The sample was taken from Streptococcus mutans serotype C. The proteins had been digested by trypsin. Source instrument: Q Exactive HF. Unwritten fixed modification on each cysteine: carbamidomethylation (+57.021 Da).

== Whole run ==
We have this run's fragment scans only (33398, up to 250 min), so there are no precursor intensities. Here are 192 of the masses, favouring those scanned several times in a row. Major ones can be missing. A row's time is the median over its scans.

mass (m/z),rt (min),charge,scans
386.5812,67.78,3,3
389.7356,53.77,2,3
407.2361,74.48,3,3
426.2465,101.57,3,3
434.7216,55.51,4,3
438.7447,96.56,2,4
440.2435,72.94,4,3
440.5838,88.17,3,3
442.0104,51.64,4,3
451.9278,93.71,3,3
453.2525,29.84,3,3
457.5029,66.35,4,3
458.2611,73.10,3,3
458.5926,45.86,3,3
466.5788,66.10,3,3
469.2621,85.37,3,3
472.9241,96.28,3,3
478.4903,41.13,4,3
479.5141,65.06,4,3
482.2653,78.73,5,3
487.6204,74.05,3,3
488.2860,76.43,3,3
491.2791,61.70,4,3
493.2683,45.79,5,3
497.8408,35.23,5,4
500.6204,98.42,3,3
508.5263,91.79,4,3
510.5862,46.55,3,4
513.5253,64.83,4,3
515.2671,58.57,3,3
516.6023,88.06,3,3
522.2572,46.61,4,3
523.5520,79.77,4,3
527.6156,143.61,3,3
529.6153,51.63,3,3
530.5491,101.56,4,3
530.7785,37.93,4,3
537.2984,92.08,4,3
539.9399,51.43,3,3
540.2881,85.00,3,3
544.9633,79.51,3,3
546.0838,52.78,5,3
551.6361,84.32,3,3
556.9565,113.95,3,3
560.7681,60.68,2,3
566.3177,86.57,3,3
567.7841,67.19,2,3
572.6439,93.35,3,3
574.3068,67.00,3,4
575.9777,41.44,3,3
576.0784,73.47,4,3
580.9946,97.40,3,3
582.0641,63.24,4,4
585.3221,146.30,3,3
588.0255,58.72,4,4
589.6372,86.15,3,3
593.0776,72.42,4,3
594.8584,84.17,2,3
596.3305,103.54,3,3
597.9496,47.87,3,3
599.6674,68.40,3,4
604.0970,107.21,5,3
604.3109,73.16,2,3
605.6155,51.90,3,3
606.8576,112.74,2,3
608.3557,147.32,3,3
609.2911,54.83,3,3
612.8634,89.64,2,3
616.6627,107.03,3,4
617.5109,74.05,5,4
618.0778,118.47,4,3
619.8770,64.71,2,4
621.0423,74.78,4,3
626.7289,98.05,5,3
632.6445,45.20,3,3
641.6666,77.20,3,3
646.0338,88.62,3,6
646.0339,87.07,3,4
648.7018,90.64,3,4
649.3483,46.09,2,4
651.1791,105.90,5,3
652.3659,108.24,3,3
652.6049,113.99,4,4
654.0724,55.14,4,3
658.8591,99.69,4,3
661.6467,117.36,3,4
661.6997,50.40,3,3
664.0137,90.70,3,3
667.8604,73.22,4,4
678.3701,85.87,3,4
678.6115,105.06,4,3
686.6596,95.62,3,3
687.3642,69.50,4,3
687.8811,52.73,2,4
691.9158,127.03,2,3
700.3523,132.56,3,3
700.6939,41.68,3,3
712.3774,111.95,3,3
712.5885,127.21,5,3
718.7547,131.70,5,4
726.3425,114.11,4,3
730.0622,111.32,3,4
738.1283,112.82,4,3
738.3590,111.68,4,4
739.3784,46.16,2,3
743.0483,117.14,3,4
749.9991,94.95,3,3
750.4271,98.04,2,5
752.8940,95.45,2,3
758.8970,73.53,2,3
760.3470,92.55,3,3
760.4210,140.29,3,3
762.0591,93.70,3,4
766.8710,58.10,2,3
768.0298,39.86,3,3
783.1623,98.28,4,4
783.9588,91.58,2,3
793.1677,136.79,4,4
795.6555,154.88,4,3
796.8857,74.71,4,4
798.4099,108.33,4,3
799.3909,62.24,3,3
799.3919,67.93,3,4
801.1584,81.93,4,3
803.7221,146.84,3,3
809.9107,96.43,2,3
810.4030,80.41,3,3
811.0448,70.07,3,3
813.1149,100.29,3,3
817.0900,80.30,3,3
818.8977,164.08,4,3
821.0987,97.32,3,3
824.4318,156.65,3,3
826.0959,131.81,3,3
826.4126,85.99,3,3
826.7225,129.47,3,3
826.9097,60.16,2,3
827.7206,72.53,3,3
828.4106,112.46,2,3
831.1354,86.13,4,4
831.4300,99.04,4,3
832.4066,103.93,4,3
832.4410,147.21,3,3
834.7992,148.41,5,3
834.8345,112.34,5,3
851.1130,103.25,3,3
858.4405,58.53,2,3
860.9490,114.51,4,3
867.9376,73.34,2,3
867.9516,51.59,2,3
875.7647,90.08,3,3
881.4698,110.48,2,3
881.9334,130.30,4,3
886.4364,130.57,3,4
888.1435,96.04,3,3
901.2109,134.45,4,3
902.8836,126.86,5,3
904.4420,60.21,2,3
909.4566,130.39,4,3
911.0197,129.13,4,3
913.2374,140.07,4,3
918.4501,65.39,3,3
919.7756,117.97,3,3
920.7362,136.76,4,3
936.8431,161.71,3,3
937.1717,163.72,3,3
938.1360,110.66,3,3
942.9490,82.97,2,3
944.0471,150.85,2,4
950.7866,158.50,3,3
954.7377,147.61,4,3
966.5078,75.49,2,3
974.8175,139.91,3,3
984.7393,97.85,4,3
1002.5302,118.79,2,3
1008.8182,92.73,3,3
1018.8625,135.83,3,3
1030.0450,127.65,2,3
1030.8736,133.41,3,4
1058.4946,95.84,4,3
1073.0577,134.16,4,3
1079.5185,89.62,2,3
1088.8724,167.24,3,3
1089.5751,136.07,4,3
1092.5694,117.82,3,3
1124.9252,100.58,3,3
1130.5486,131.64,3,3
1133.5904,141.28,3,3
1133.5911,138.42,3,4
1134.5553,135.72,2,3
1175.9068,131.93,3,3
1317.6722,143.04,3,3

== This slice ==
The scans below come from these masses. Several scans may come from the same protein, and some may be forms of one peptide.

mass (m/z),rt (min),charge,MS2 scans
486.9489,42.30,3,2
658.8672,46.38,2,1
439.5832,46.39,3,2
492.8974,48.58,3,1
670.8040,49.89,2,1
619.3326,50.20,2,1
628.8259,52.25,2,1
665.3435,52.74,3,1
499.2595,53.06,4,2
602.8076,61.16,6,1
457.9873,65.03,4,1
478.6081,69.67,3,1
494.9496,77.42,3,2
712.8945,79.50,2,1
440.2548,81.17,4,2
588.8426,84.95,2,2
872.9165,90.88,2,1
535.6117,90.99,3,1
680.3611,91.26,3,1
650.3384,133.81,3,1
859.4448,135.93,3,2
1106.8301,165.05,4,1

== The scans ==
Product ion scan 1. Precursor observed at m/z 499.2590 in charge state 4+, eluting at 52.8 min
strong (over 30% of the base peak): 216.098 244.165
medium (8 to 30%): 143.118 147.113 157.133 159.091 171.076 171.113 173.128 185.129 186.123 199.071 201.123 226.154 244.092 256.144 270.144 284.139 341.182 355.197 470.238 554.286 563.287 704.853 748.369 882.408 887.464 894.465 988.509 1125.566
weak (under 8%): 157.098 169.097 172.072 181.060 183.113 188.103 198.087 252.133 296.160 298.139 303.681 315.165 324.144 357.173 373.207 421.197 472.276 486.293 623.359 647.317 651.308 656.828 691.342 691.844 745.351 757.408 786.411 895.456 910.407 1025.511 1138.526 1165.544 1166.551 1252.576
Peaks accounted for: 143.118 int(VA-28), 147.113 y1, 157.133 int(AL-28), 159.091 imm. W, 171.113 int(VA), 173.128 int(LS-28), 183.113 int(LS-18), 185.129 int(AL), 188.103 a2, 198.087 b2-18, 199.071 b2-17, 201.123 int(LS), 216.098 b2, 226.154 y2-18, 244.165 y2, 256.144 int(PW-28), 284.139 int(PW), 298.139 b3-17, 315.165 b3, 324.144 int(WH), 355.197 y3-18, 373.207 y3, 421.197 int(PWH), 470.238 y11^3+, 486.293 y4, 554.286 b10^2+, 563.287 y9^2+, 647.317 y10-18^2+, 704.853 y11^2+, 748.369 y12^2+, 786.411 y6, 887.464 y7, 988.509 y8, 1125.566 y9
Call: TNVALSPWHTTYHIEPK
ID confidence: 0.99
Likely also present: IDQLMHAVDVEPK/3 at m/z 498.93, with 357.173 b3, 472.276 y4, 757.408 y7, 894.465 y8, 1025.511 y9

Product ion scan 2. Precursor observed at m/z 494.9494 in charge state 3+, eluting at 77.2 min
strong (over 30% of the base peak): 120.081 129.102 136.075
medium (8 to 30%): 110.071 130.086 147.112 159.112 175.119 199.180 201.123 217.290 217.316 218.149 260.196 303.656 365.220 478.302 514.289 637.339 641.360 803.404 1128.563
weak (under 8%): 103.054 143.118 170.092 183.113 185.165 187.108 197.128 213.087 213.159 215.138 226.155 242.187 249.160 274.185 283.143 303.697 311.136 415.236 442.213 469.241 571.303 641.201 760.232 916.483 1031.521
Peaks accounted for: 120.081 imm. F, 129.102 y1-18, 130.086 y1-17, 136.075 imm. Y, 147.112 y1, 183.113 y3^2+, 199.180 a2, 201.123 y2-17, 213.087 int(PD), 218.149 y2, 226.155 int(KP), 242.187 int(IK), 283.143 int(FY-28), 311.136 int(FY), 365.220 y3, 478.302 y4, 641.360 y5, 916.483 y8, 1031.521 y9, 1128.563 y10
Call: IIKPDGAFYIFAK
ID confidence: 0.99

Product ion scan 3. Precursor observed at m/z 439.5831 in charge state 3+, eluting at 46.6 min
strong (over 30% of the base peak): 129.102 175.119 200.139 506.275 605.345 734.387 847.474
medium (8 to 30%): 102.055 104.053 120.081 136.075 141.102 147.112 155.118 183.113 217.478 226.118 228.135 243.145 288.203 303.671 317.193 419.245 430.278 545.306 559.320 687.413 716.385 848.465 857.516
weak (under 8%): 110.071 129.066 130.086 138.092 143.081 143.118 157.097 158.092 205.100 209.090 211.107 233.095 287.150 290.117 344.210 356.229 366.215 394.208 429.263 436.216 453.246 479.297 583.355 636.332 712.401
Peaks accounted for: 102.055 imm. E, 104.053 imm. M, 158.092 y1-17, 175.119 y1, 200.139 a2, 211.107 b2-17, 228.135 b2, 243.145 int(NK), 288.203 y2, 356.229 int(LNK), 419.245 y3, 453.246 b4-17, 506.275 y4, 545.306 y9^2+, 583.355 b5, 605.345 y5, 712.401 b6, 734.387 y6, 847.474 y7
Call: NLNKIEVSMIR
ID confidence: 0.99

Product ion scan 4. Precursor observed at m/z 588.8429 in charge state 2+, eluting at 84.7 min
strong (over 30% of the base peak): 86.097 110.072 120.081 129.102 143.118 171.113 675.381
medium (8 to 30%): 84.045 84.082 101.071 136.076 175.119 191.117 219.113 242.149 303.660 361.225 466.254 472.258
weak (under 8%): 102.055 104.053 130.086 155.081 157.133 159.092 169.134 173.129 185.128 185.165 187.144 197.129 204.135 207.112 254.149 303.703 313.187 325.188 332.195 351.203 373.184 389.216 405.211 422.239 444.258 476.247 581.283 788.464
Peaks accounted for: 84.082 imm. K-17, 86.097 imm. L/I, 120.081 imm. F, 129.102 y1-18, 130.086 y1-17, 143.118 a2, 155.081 int(PG), 171.113 b2, 191.117 int(AF-28), 204.135 y2, 219.113 int(AF), 242.149 b3, 254.149 int(PGV), 325.188 int(PGVA), 332.195 int(AFI), 351.203 y3, 361.225 a4, 389.216 b4, 405.211 y4-17, 422.239 y4, 472.258 int(PGVAF), 675.381 y7, 788.464 y8
Call: AVAFIPGVAFGK
ID confidence: 0.99

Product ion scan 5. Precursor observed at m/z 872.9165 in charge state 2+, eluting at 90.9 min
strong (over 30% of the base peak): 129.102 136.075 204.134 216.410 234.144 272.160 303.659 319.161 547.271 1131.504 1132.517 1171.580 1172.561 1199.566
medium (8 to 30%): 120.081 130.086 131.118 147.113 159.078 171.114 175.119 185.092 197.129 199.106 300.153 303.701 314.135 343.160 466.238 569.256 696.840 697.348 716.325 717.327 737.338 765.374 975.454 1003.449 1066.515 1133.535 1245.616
Peaks accounted for: 120.081 imm. F, 129.102 y1-18, 130.086 y1-17, 136.075 imm. Y, 147.113 y1, 159.078 b2, 204.134 y2, 272.160 b3, 319.161 y3, 343.160 int(LND), 716.325 y6, 737.338 y13^2+, 1131.504 y10
Call: TGLLNDPNGFSYFN(deam)GK
ID confidence: 0.99

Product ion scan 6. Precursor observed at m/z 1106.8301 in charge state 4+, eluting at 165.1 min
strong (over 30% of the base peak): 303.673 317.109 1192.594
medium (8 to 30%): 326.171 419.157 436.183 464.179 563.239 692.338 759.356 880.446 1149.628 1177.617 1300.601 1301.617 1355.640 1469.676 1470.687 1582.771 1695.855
Peaks accounted for: 317.109 b3, 464.179 b4, 563.239 b5, 759.356 b7-18, 880.446 y8, 1192.594 y11, 1355.640 y12, 1469.676 y13, 1470.687 y13 13C, 1582.771 y14, 1695.855 y15
Call: SNDFVLTPEMLEEAILKEGEALKAVILNYPTNPTGVTYSR isolated at M+1
ID confidence: 0.60

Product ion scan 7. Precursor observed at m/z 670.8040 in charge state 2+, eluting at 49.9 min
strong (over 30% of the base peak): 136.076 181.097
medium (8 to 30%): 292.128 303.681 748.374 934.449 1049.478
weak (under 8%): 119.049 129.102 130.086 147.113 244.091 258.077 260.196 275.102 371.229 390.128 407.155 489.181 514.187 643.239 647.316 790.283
Peaks accounted for: 129.102 y1-18, 130.086 y1-17, 136.076 imm. Y, 147.113 y1, 244.091 int(QD), 260.196 y2, 275.102 b2-17, 292.128 b2, 371.229 y3-18, 390.128 b3-17, 407.155 b3, 489.181 int(TEEE), 748.374 y6, 934.449 y7, 1049.478 y8
Call: YQDWTEEEIK
ID confidence: 0.99

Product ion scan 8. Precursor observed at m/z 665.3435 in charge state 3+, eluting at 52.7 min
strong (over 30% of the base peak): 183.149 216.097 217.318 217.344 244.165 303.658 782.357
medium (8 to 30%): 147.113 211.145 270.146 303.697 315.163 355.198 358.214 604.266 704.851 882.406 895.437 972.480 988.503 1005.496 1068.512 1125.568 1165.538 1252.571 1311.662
The same neutral mass as scan 1, at another charge and at about the same time. The peaks in common include that scan's b2, b3, y1, y2, y8, y9 and y11^2+.
Peaks accounted for: 147.113 y1, 216.097 b2, 244.165 y2, 315.163 b3, 355.198 y3-18, 704.851 y11^2+, 988.503 y8, 1125.568 y9, 1311.662 y10
Call: TNVALSPWHTTYHIEPK
ID confidence: 0.99

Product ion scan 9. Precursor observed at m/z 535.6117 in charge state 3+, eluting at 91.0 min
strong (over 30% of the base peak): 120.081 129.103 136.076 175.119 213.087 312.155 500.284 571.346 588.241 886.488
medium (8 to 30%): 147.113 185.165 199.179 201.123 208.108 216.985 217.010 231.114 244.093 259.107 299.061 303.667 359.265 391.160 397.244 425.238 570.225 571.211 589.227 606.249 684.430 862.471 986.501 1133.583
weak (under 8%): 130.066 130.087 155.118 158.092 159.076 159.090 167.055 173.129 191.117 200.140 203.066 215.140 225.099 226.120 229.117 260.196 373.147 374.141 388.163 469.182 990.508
Peaks accounted for: 120.081 imm. F, 129.103 y1-18, 130.087 y1-17, 147.113 y1, 173.129 int(SI-28), 201.123 int(SI), 203.066 int(SD), 213.087 int(PD), 229.117 int(DI), 244.093 int(DQ), 259.107 b2-17, 260.196 y2, 312.155 int(PDV), 359.265 y3, 373.147 b3-18, 374.141 b3-17, 391.160 b3, 425.238 int(IPDV), 500.284 y9^2+, 571.346 y5, 588.241 b5-18, 589.227 b5-17, 606.249 b5, 684.430 y6, 886.488 y8
Call: QFDQSISDIPDVLK
ID confidence: 0.99

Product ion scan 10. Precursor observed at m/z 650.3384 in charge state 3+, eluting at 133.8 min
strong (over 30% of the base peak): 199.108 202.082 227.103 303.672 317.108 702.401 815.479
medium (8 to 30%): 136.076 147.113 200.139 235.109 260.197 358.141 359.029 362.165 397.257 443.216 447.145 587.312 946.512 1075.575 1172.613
Peaks accounted for: 147.113 y1, 199.108 int(TP), 202.082 b2, 227.103 int(PE), 260.197 y2, 317.108 b3, 358.141 int(PEM), 443.216 int(LEEA), 447.145 b4-17, 702.401 y6, 815.479 y7, 946.512 y8, 1075.575 y9, 1172.613 y10
Call: SNDFVLTPEMLEEAILK
ID confidence: 0.99

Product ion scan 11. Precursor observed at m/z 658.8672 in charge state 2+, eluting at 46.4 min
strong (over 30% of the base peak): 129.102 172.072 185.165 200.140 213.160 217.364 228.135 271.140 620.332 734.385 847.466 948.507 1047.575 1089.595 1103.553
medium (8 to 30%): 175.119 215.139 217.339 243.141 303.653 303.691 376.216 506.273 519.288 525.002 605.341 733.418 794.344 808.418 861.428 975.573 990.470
The same neutral mass as scan 3, in a different charge state and at about the same time. Recurring here: scan 3's b2, y1, y4, y5, y6 and y7.
Peaks accounted for: 175.119 y1, 200.140 a2, 228.135 b2, 506.273 y4, 605.341 y5, 734.385 y6, 847.466 y7, 975.573 y8, 1089.595 y9
Call: NLNKIEVSMIR
ID confidence: 0.90
Likely also present: NGVVTNITSSGLR/2 at m/z 659.36, with 172.072 b2, 271.140 b3, 519.288 y5, 620.332 y6, 733.418 y7, 948.507 y9, 1047.575 y10

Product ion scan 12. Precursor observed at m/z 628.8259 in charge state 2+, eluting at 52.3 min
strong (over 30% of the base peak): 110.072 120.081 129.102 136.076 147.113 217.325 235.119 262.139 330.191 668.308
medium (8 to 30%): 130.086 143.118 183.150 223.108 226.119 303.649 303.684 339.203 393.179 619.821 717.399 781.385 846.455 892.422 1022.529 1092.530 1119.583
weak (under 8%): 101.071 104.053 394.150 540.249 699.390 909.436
Peaks accounted for: 101.071 imm. Q, 104.053 imm. M, 110.072 imm. H, 120.081 imm. F, 129.102 y1-18, 130.086 y1-17, 147.113 y1, 235.119 b2, 262.139 y2, 330.191 b3-18, 339.203 int(PLQ), 393.179 y3, 540.249 y4, 619.821 precursor-18^2+, 668.308 y6, 699.390 b7-18, 717.399 b7, 781.385 y7, 846.455 b8-18, 892.422 y8-17, 909.436 y8, 1022.529 y9, 1092.530 b10-18, 1119.583 y10
Call: HPLQIGAFMDK
ID confidence: 0.99

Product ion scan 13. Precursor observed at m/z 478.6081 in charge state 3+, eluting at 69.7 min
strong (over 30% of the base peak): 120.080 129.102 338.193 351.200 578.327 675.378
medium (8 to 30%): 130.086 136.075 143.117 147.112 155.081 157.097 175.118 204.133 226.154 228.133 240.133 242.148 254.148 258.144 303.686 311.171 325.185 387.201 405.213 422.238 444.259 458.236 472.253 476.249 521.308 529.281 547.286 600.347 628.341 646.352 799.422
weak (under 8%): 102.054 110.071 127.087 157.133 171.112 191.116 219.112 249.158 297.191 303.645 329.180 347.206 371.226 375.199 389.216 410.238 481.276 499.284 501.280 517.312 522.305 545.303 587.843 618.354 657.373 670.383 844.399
Against scan 4, the neutral mass is about 257.13 Da heavier. Recurring here: that scan's y2, y3, y4 and y7. Moved by the same mass: scan 4's b3 to 499.284 (b5 here), b4 to 646.352 (b6 here).
Peaks accounted for: 102.054 a1, 120.080 imm. F, 127.087 int(PG-28), 129.102 y1-18, 130.086 y1-17, 143.117 int(AV-28), 147.112 y1, 155.081 int(PG), 157.097 int(GV), 171.112 int(AV), 191.116 int(AF-28), 204.133 y2, 219.112 int(AF), 228.133 int(GVA), 240.133 b2-18, 242.148 int(AVA), 254.148 int(PGV), 258.144 b2, 311.171 b3-18, 325.185 int(PGVA), 329.180 b3, 338.193 y7^2+, 351.200 y3, 375.199 int(GVAF), 389.216 int(AVAF), 405.213 y4-17, 410.238 b4-18, 422.238 y4, 472.253 int(PGVAF), 481.276 b5-18, 499.284 b5, 521.308 y5, 578.327 y6, 618.354 a6, 628.341 b6-18, 646.352 b6, 675.378 y7
Call: EKAVAFIPGVAFGK
ID confidence: 0.99

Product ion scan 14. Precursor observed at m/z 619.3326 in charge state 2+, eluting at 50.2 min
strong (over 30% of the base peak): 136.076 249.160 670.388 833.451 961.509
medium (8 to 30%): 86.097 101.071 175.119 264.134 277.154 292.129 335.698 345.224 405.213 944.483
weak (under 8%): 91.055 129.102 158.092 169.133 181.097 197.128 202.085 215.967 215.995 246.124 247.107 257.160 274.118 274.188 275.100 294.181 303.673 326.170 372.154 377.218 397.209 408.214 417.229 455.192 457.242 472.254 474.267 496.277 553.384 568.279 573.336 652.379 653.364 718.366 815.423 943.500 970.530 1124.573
Peaks accounted for: 86.097 imm. L/I, 101.071 imm. Q, 136.076 imm. Y, 158.092 y1-17, 169.133 int(PV-28), 175.119 y1, 197.128 int(PV), 249.160 a2, 257.160 y2-17, 264.134 int(YQ-28), 274.188 y2, 277.154 b2, 292.129 int(YQ), 326.170 int(PVE), 335.698 y6^2+, 345.224 y3, 377.218 a3, 397.209 int(PVEA), 405.213 b3, 417.229 y7^2+, 455.192 int(YQY), 457.242 y4-17, 472.254 y8-18^2+, 474.267 y4, 496.277 int(PVEAV), 568.279 b4, 573.336 y5, 652.379 y6-18, 653.364 y6-17, 670.388 y6, 833.451 y7, 943.500 y8-18, 944.483 y8-17, 961.509 y8, 1124.573 y9
Call: LYQYPVEAVR
ID confidence: 0.99
Likely also present: RIAVLTSGGDAPGMNAAVR/3 at m/z 619.33, with 553.384 b5, 718.366 y7, 815.423 y8, 970.530 b10

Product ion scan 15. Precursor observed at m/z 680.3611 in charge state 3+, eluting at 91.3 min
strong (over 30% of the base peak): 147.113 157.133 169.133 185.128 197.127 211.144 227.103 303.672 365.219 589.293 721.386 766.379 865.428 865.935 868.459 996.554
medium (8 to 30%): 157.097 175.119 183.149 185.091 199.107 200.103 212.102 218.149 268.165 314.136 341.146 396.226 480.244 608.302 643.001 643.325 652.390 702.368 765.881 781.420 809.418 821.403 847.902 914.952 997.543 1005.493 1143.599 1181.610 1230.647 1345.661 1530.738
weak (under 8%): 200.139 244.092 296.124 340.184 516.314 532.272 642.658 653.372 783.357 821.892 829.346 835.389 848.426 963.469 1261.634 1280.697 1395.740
Peaks accounted for: 147.113 y1, 183.149 a2, 200.139 y2-18, 211.144 b2, 218.149 y2, 268.165 int(PVA), 365.219 y3, 396.226 int(PVAQ), 480.244 y4, 608.302 y5, 642.658 y17^3+, 721.386 y6, 765.881 y13^2+, 766.379 y13^2+ 13C, 781.420 a8, 809.418 b8, 821.403 y14-17^2+, 865.428 y15^2+, 865.935 y15^2+ 13C, 868.459 y7, 914.952 y16^2+, 996.554 y8, 1230.647 y10, 1345.661 y11, 1530.738 y13
Call: IPVAQGQDSFKFLQDFAK
ID confidence: 0.99

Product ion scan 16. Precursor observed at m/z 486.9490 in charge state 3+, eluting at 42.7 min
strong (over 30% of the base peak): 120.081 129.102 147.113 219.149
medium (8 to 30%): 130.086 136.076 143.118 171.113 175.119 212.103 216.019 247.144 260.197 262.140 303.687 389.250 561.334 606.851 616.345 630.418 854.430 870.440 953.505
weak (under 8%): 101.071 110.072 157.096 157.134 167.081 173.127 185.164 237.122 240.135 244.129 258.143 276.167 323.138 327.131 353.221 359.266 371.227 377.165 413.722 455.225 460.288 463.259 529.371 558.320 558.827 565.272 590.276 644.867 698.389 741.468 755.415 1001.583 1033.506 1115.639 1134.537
Peaks accounted for: 101.071 imm. Q, 120.081 imm. F, 129.102 y1-18, 130.086 y1-17, 143.118 int(GI-28), 147.113 y1, 171.113 int(GI), 212.103 int(PN), 219.149 a2, 244.129 int(DK), 247.144 b2, 260.197 y2, 327.131 int(PND), 359.266 y3, 371.227 y7-17^2+, 455.225 int(PNDK), 529.371 y5, 558.320 y10^2+, 606.851 y11^2+, 630.418 y6, 1115.639 y10
Call: VFPNDKQTGIVIK
ID confidence: 0.99

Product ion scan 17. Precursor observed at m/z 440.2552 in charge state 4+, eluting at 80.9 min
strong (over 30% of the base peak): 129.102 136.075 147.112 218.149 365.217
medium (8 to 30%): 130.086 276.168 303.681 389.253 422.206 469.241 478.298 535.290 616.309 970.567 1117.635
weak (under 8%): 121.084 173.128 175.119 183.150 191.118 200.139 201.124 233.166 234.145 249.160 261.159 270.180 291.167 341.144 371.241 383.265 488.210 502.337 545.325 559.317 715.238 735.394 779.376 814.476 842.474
Compared with scan 2, this peptide measures about 275.17 Da heavier. Recurring here: scan 2's y1, y2, y3 and y4.
Peaks accounted for: 129.102 y1-18, 130.086 y1-17, 136.075 imm. Y, 147.112 y1, 200.139 y2-18, 201.124 y2-17, 218.149 y2, 233.166 int(IF-28), 261.159 int(IF), 276.168 b2, 341.144 int(PDGA), 365.217 y3, 371.241 b3-18, 389.253 b3, 478.298 y4, 488.210 int(PDGAF), 502.337 b4, 559.317 b10^2+, 970.567 b9, 1117.635 b10
Call: FKIIKPDGAFYIFAK
ID confidence: 0.99

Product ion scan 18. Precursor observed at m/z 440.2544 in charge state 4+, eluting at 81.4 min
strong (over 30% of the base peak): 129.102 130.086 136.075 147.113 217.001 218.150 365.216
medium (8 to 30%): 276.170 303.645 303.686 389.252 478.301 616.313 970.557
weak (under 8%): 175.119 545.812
The same precursor as scan 17. The peaks in common include scan 17's b2, b3, y1, y2, y3 and y4.
Peaks accounted for: 129.102 y1-18, 130.086 y1-17, 136.075 imm. Y, 147.113 y1, 218.150 y2, 276.170 b2, 365.216 y3, 389.252 b3, 478.301 y4
Call: FKIIKPDGAFYIFAK
ID confidence: 0.99

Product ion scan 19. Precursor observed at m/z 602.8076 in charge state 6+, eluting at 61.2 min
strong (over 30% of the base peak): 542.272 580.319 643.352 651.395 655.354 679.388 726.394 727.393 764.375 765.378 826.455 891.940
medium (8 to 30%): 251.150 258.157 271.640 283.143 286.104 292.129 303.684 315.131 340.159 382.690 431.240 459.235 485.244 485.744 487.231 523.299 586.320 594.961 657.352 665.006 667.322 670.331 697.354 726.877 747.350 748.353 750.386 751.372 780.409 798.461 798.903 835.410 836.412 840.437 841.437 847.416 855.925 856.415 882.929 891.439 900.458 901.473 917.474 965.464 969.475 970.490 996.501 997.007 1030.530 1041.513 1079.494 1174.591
Peaks accounted for: 271.640 b4^2+, 542.272 b4, 655.354 b5, 679.388 b11^2+, 726.394 y11^2+, 727.393 b12-18^2+, 840.437 y13^2+, 917.474 b23^3+, 1174.591 y9-17
Call: (ac)-NTRQLLAIEYLNQFGEDIIFKNSYEFYIK
ID confidence: 0.60

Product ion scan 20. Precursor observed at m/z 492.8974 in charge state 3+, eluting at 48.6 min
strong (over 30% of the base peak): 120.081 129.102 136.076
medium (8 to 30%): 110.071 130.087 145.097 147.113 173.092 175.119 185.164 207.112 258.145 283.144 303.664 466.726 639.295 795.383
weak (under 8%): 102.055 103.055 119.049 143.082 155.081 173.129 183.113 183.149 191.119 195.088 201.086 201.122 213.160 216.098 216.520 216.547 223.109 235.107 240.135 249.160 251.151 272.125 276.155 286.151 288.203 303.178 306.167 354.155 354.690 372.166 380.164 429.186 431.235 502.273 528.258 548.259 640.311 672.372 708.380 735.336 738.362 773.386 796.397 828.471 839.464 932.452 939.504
Peaks accounted for: 102.055 imm. E, 110.071 imm. H, 120.081 imm. F, 129.102 y1-18, 130.087 y1-17, 136.076 imm. Y, 147.113 y1, 195.088 int(HG), 207.112 int(YA-28), 235.107 int(YA), 258.145 y2-18, 276.155 y2, 283.144 a2, 372.166 int(AYH), 429.186 int(AYHG), 466.726 y8^2+, 548.259 y9^2+, 639.295 y5, 738.362 y6, 795.383 y7, 932.452 y8
Call: FYAYHGVFSEEK
ID confidence: 0.99

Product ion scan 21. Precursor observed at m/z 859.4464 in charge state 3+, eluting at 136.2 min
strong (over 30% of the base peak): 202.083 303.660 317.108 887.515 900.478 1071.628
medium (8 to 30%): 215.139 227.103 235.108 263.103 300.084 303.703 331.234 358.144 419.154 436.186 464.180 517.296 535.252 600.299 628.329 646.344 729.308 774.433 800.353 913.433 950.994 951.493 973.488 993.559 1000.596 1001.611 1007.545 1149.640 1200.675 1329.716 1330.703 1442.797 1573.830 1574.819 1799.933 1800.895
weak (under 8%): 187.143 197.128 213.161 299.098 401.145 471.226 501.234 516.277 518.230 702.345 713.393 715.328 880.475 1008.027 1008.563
Compared with scan 10, the neutral mass is about 627.32 Da heavier. The peaks in common include scan 10's b2 and b3. Moved by the same mass: scan 10's y1 to 774.433 (y7 here), y2 to 887.515 (y8 here), y6 to 1329.716 (y12 here), y7 to 1442.797 (y13 here), y8 to 1573.830 (y14 here).
Peaks accounted for: 187.143 int(LT-28), 197.128 int(LT-18), 202.083 b2, 215.139 int(LT), 227.103 int(PE), 235.108 int(DF-28), 263.103 int(DF), 299.098 b3-18, 300.084 b3-17, 317.108 b3, 331.234 y3, 358.144 int(PEM), 464.180 b4, 471.226 int(PEML), 517.296 y5, 628.329 y6-18, 646.344 y6, 713.393 y13-17^2+, 729.308 int(PEMLEE), 774.433 y7, 887.515 y8, 900.478 y16^2+, 950.994 y17^2+, 1000.596 y9, 1007.545 y18^2+, 1071.628 y10, 1200.675 y11, 1329.716 y12, 1442.797 y13, 1573.830 y14, 1799.933 y16
Call: SNDFVLTPEMLEEAILKEGEALK
ID confidence: 0.99
Likely also present: LPVIENDVLVGLLTEGTIADANPSK/3 at m/z 860.14, with 516.277 y5, 880.475 b8, 973.488 y10, 993.559 b9, 1149.640 b11

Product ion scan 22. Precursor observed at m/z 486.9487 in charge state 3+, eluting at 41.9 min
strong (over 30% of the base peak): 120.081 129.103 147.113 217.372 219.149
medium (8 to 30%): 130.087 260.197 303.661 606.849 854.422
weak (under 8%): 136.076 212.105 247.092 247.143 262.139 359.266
The same precursor as scan 16. Shared peaks include that scan's b2, y1, y2, y3 and y11^2+.
Peaks accounted for: 120.081 imm. F, 129.103 y1-18, 130.087 y1-17, 147.113 y1, 212.105 int(PN), 219.149 a2, 247.143 b2, 260.197 y2, 359.266 y3, 606.849 y11^2+
Call: VFPNDKQTGIVIK
ID confidence: 0.90

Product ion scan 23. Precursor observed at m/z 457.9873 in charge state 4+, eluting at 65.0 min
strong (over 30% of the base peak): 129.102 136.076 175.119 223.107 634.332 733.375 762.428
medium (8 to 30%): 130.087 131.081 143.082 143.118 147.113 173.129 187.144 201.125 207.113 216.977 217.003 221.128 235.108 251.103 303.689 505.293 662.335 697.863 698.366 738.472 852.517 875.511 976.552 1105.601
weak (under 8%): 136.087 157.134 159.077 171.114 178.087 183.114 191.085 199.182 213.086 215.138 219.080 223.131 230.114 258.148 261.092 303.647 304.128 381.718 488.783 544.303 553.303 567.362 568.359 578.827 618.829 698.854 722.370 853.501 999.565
Peaks accounted for: 131.081 int(AS-28), 136.076 imm. Y, 143.082 int(AA), 159.077 int(AS), 173.129 a2, 175.119 y1, 183.114 b2-18, 187.144 int(TI-28), 191.085 int(SM-28), 201.125 b2, 207.113 int(YA-28), 215.138 int(TI), 219.080 int(SM), 223.107 int(SY-28), 230.114 int(AAS), 235.108 int(YA), 251.103 int(SY), 261.092 int(ME), 381.718 y6^2+, 488.783 y8^2+, 505.293 y4, 544.303 y9-18^2+, 553.303 y9^2+, 618.829 y10^2+, 634.332 y5, 662.335 y11^2+, 697.863 y12^2+, 698.366 y12^2+ 13C, 733.375 y13^2+, 762.428 y6, 875.511 y7, 976.552 y8, 1105.601 y9
Call: ISYAASMETIKEAMKR
ID confidence: 0.99

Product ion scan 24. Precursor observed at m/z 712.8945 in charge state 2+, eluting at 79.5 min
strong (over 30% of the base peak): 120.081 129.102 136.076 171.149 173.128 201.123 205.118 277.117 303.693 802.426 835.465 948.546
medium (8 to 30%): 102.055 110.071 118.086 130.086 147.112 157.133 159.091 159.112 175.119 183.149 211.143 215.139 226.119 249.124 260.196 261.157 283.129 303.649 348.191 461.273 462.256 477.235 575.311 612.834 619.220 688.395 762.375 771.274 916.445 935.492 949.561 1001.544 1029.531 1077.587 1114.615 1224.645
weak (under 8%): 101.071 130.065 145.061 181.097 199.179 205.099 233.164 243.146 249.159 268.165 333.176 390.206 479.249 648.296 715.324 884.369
Peaks accounted for: 102.055 imm. E, 120.081 imm. F, 129.102 y1-18, 130.086 y1-17, 147.112 y1, 173.128 a2, 201.123 b2, 233.164 int(IF-28), 243.146 int(NK), 249.124 int(FE-28), 261.157 int(IF), 277.117 int(FE), 333.176 y3, 348.191 b3, 461.273 y4, 477.235 b4, 575.311 y5, 612.834 y10^2+, 688.395 y6, 835.465 y7, 948.546 y8, 1077.587 y9, 1224.645 y10
Call: SIFEIFINKGEK
ID confidence: 0.99

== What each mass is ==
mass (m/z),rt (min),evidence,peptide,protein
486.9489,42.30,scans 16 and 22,VFPNDKQTGIVIK,scrB
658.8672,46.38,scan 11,NLNKIEVSMIR,Aminotransferase (Q8DWM1)
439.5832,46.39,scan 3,NLNKIEVSMIR,Aminotransferase (Q8DWM1)
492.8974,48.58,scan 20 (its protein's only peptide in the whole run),FYAYHGVFSEEK,folB (rests on one peptide)
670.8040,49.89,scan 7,YQDWTEEEIK,scrB
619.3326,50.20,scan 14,LYQYPVEAVR,scrB
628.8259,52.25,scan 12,HPLQIGAFMDK,scrB
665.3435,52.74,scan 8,TNVALSPWHTTYHIEPK,scrB
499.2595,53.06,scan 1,TNVALSPWHTTYHIEPK,scrB
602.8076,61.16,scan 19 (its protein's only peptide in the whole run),(ac)-NTRQLLAIEYLNQFGEDIIFKNSYEFYIK (uncertain),"Uncharacterized protein (A0AAX1K4R6), if the peptide is right (rests on one peptide)"
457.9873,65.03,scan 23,ISYAASMETIKEAMKR,Aminotransferase (Q8DWM1)
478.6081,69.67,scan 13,EKAVAFIPGVAFGK,Aminotransferase (Q8DWM1)
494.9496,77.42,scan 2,IIKPDGAFYIFAK,Aminotransferase (Q8DWM1)
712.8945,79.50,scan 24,SIFEIFINKGEK,scrB
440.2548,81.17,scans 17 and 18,FKIIKPDGAFYIFAK,Aminotransferase (Q8DWM1)
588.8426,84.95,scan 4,AVAFIPGVAFGK,Aminotransferase (Q8DWM1)
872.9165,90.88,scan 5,TGLLNDPNGFSYFN(deam)GK,scrB
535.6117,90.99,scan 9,QFDQSISDIPDVLK,Aminotransferase (Q8DWM1)
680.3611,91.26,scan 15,IPVAQGQDSFKFLQDFAK,Aminotransferase (Q8DWM1)
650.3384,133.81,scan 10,SNDFVLTPEMLEEAILK,Aminotransferase (Q8DWM1)
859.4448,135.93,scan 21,SNDFVLTPEMLEEAILKEGEALK,Aminotransferase (Q8DWM1)
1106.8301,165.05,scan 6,SNDFVLTPEMLEEAILKEGEALKAVILNYPTNPTGVTYSR isolated at M+1 (uncertain),"Aminotransferase (Q8DWM1), if the peptide is right"

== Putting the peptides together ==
- Scans 1, 5, 7, 8, 12, 14, 16, 22 and 24: 7 peptides of Sucrose-6-phosphate hydrolase (scrB, P13522). These scans cover residues 12-21, 25-57, 133-143, 336-345, 437-448 and 454-466 of its 479 residues.
- Scans 2, 3, 4, 9, 10, 11, 13, 15, 17, 18, 21 and 23: 10 peptides of Aminotransferase (SMU_24, Q8DWM1). These scans cover residues 10-34, 146-168, 312-358 and 366-381 of its 391 residues. Scan 6 may belong here too.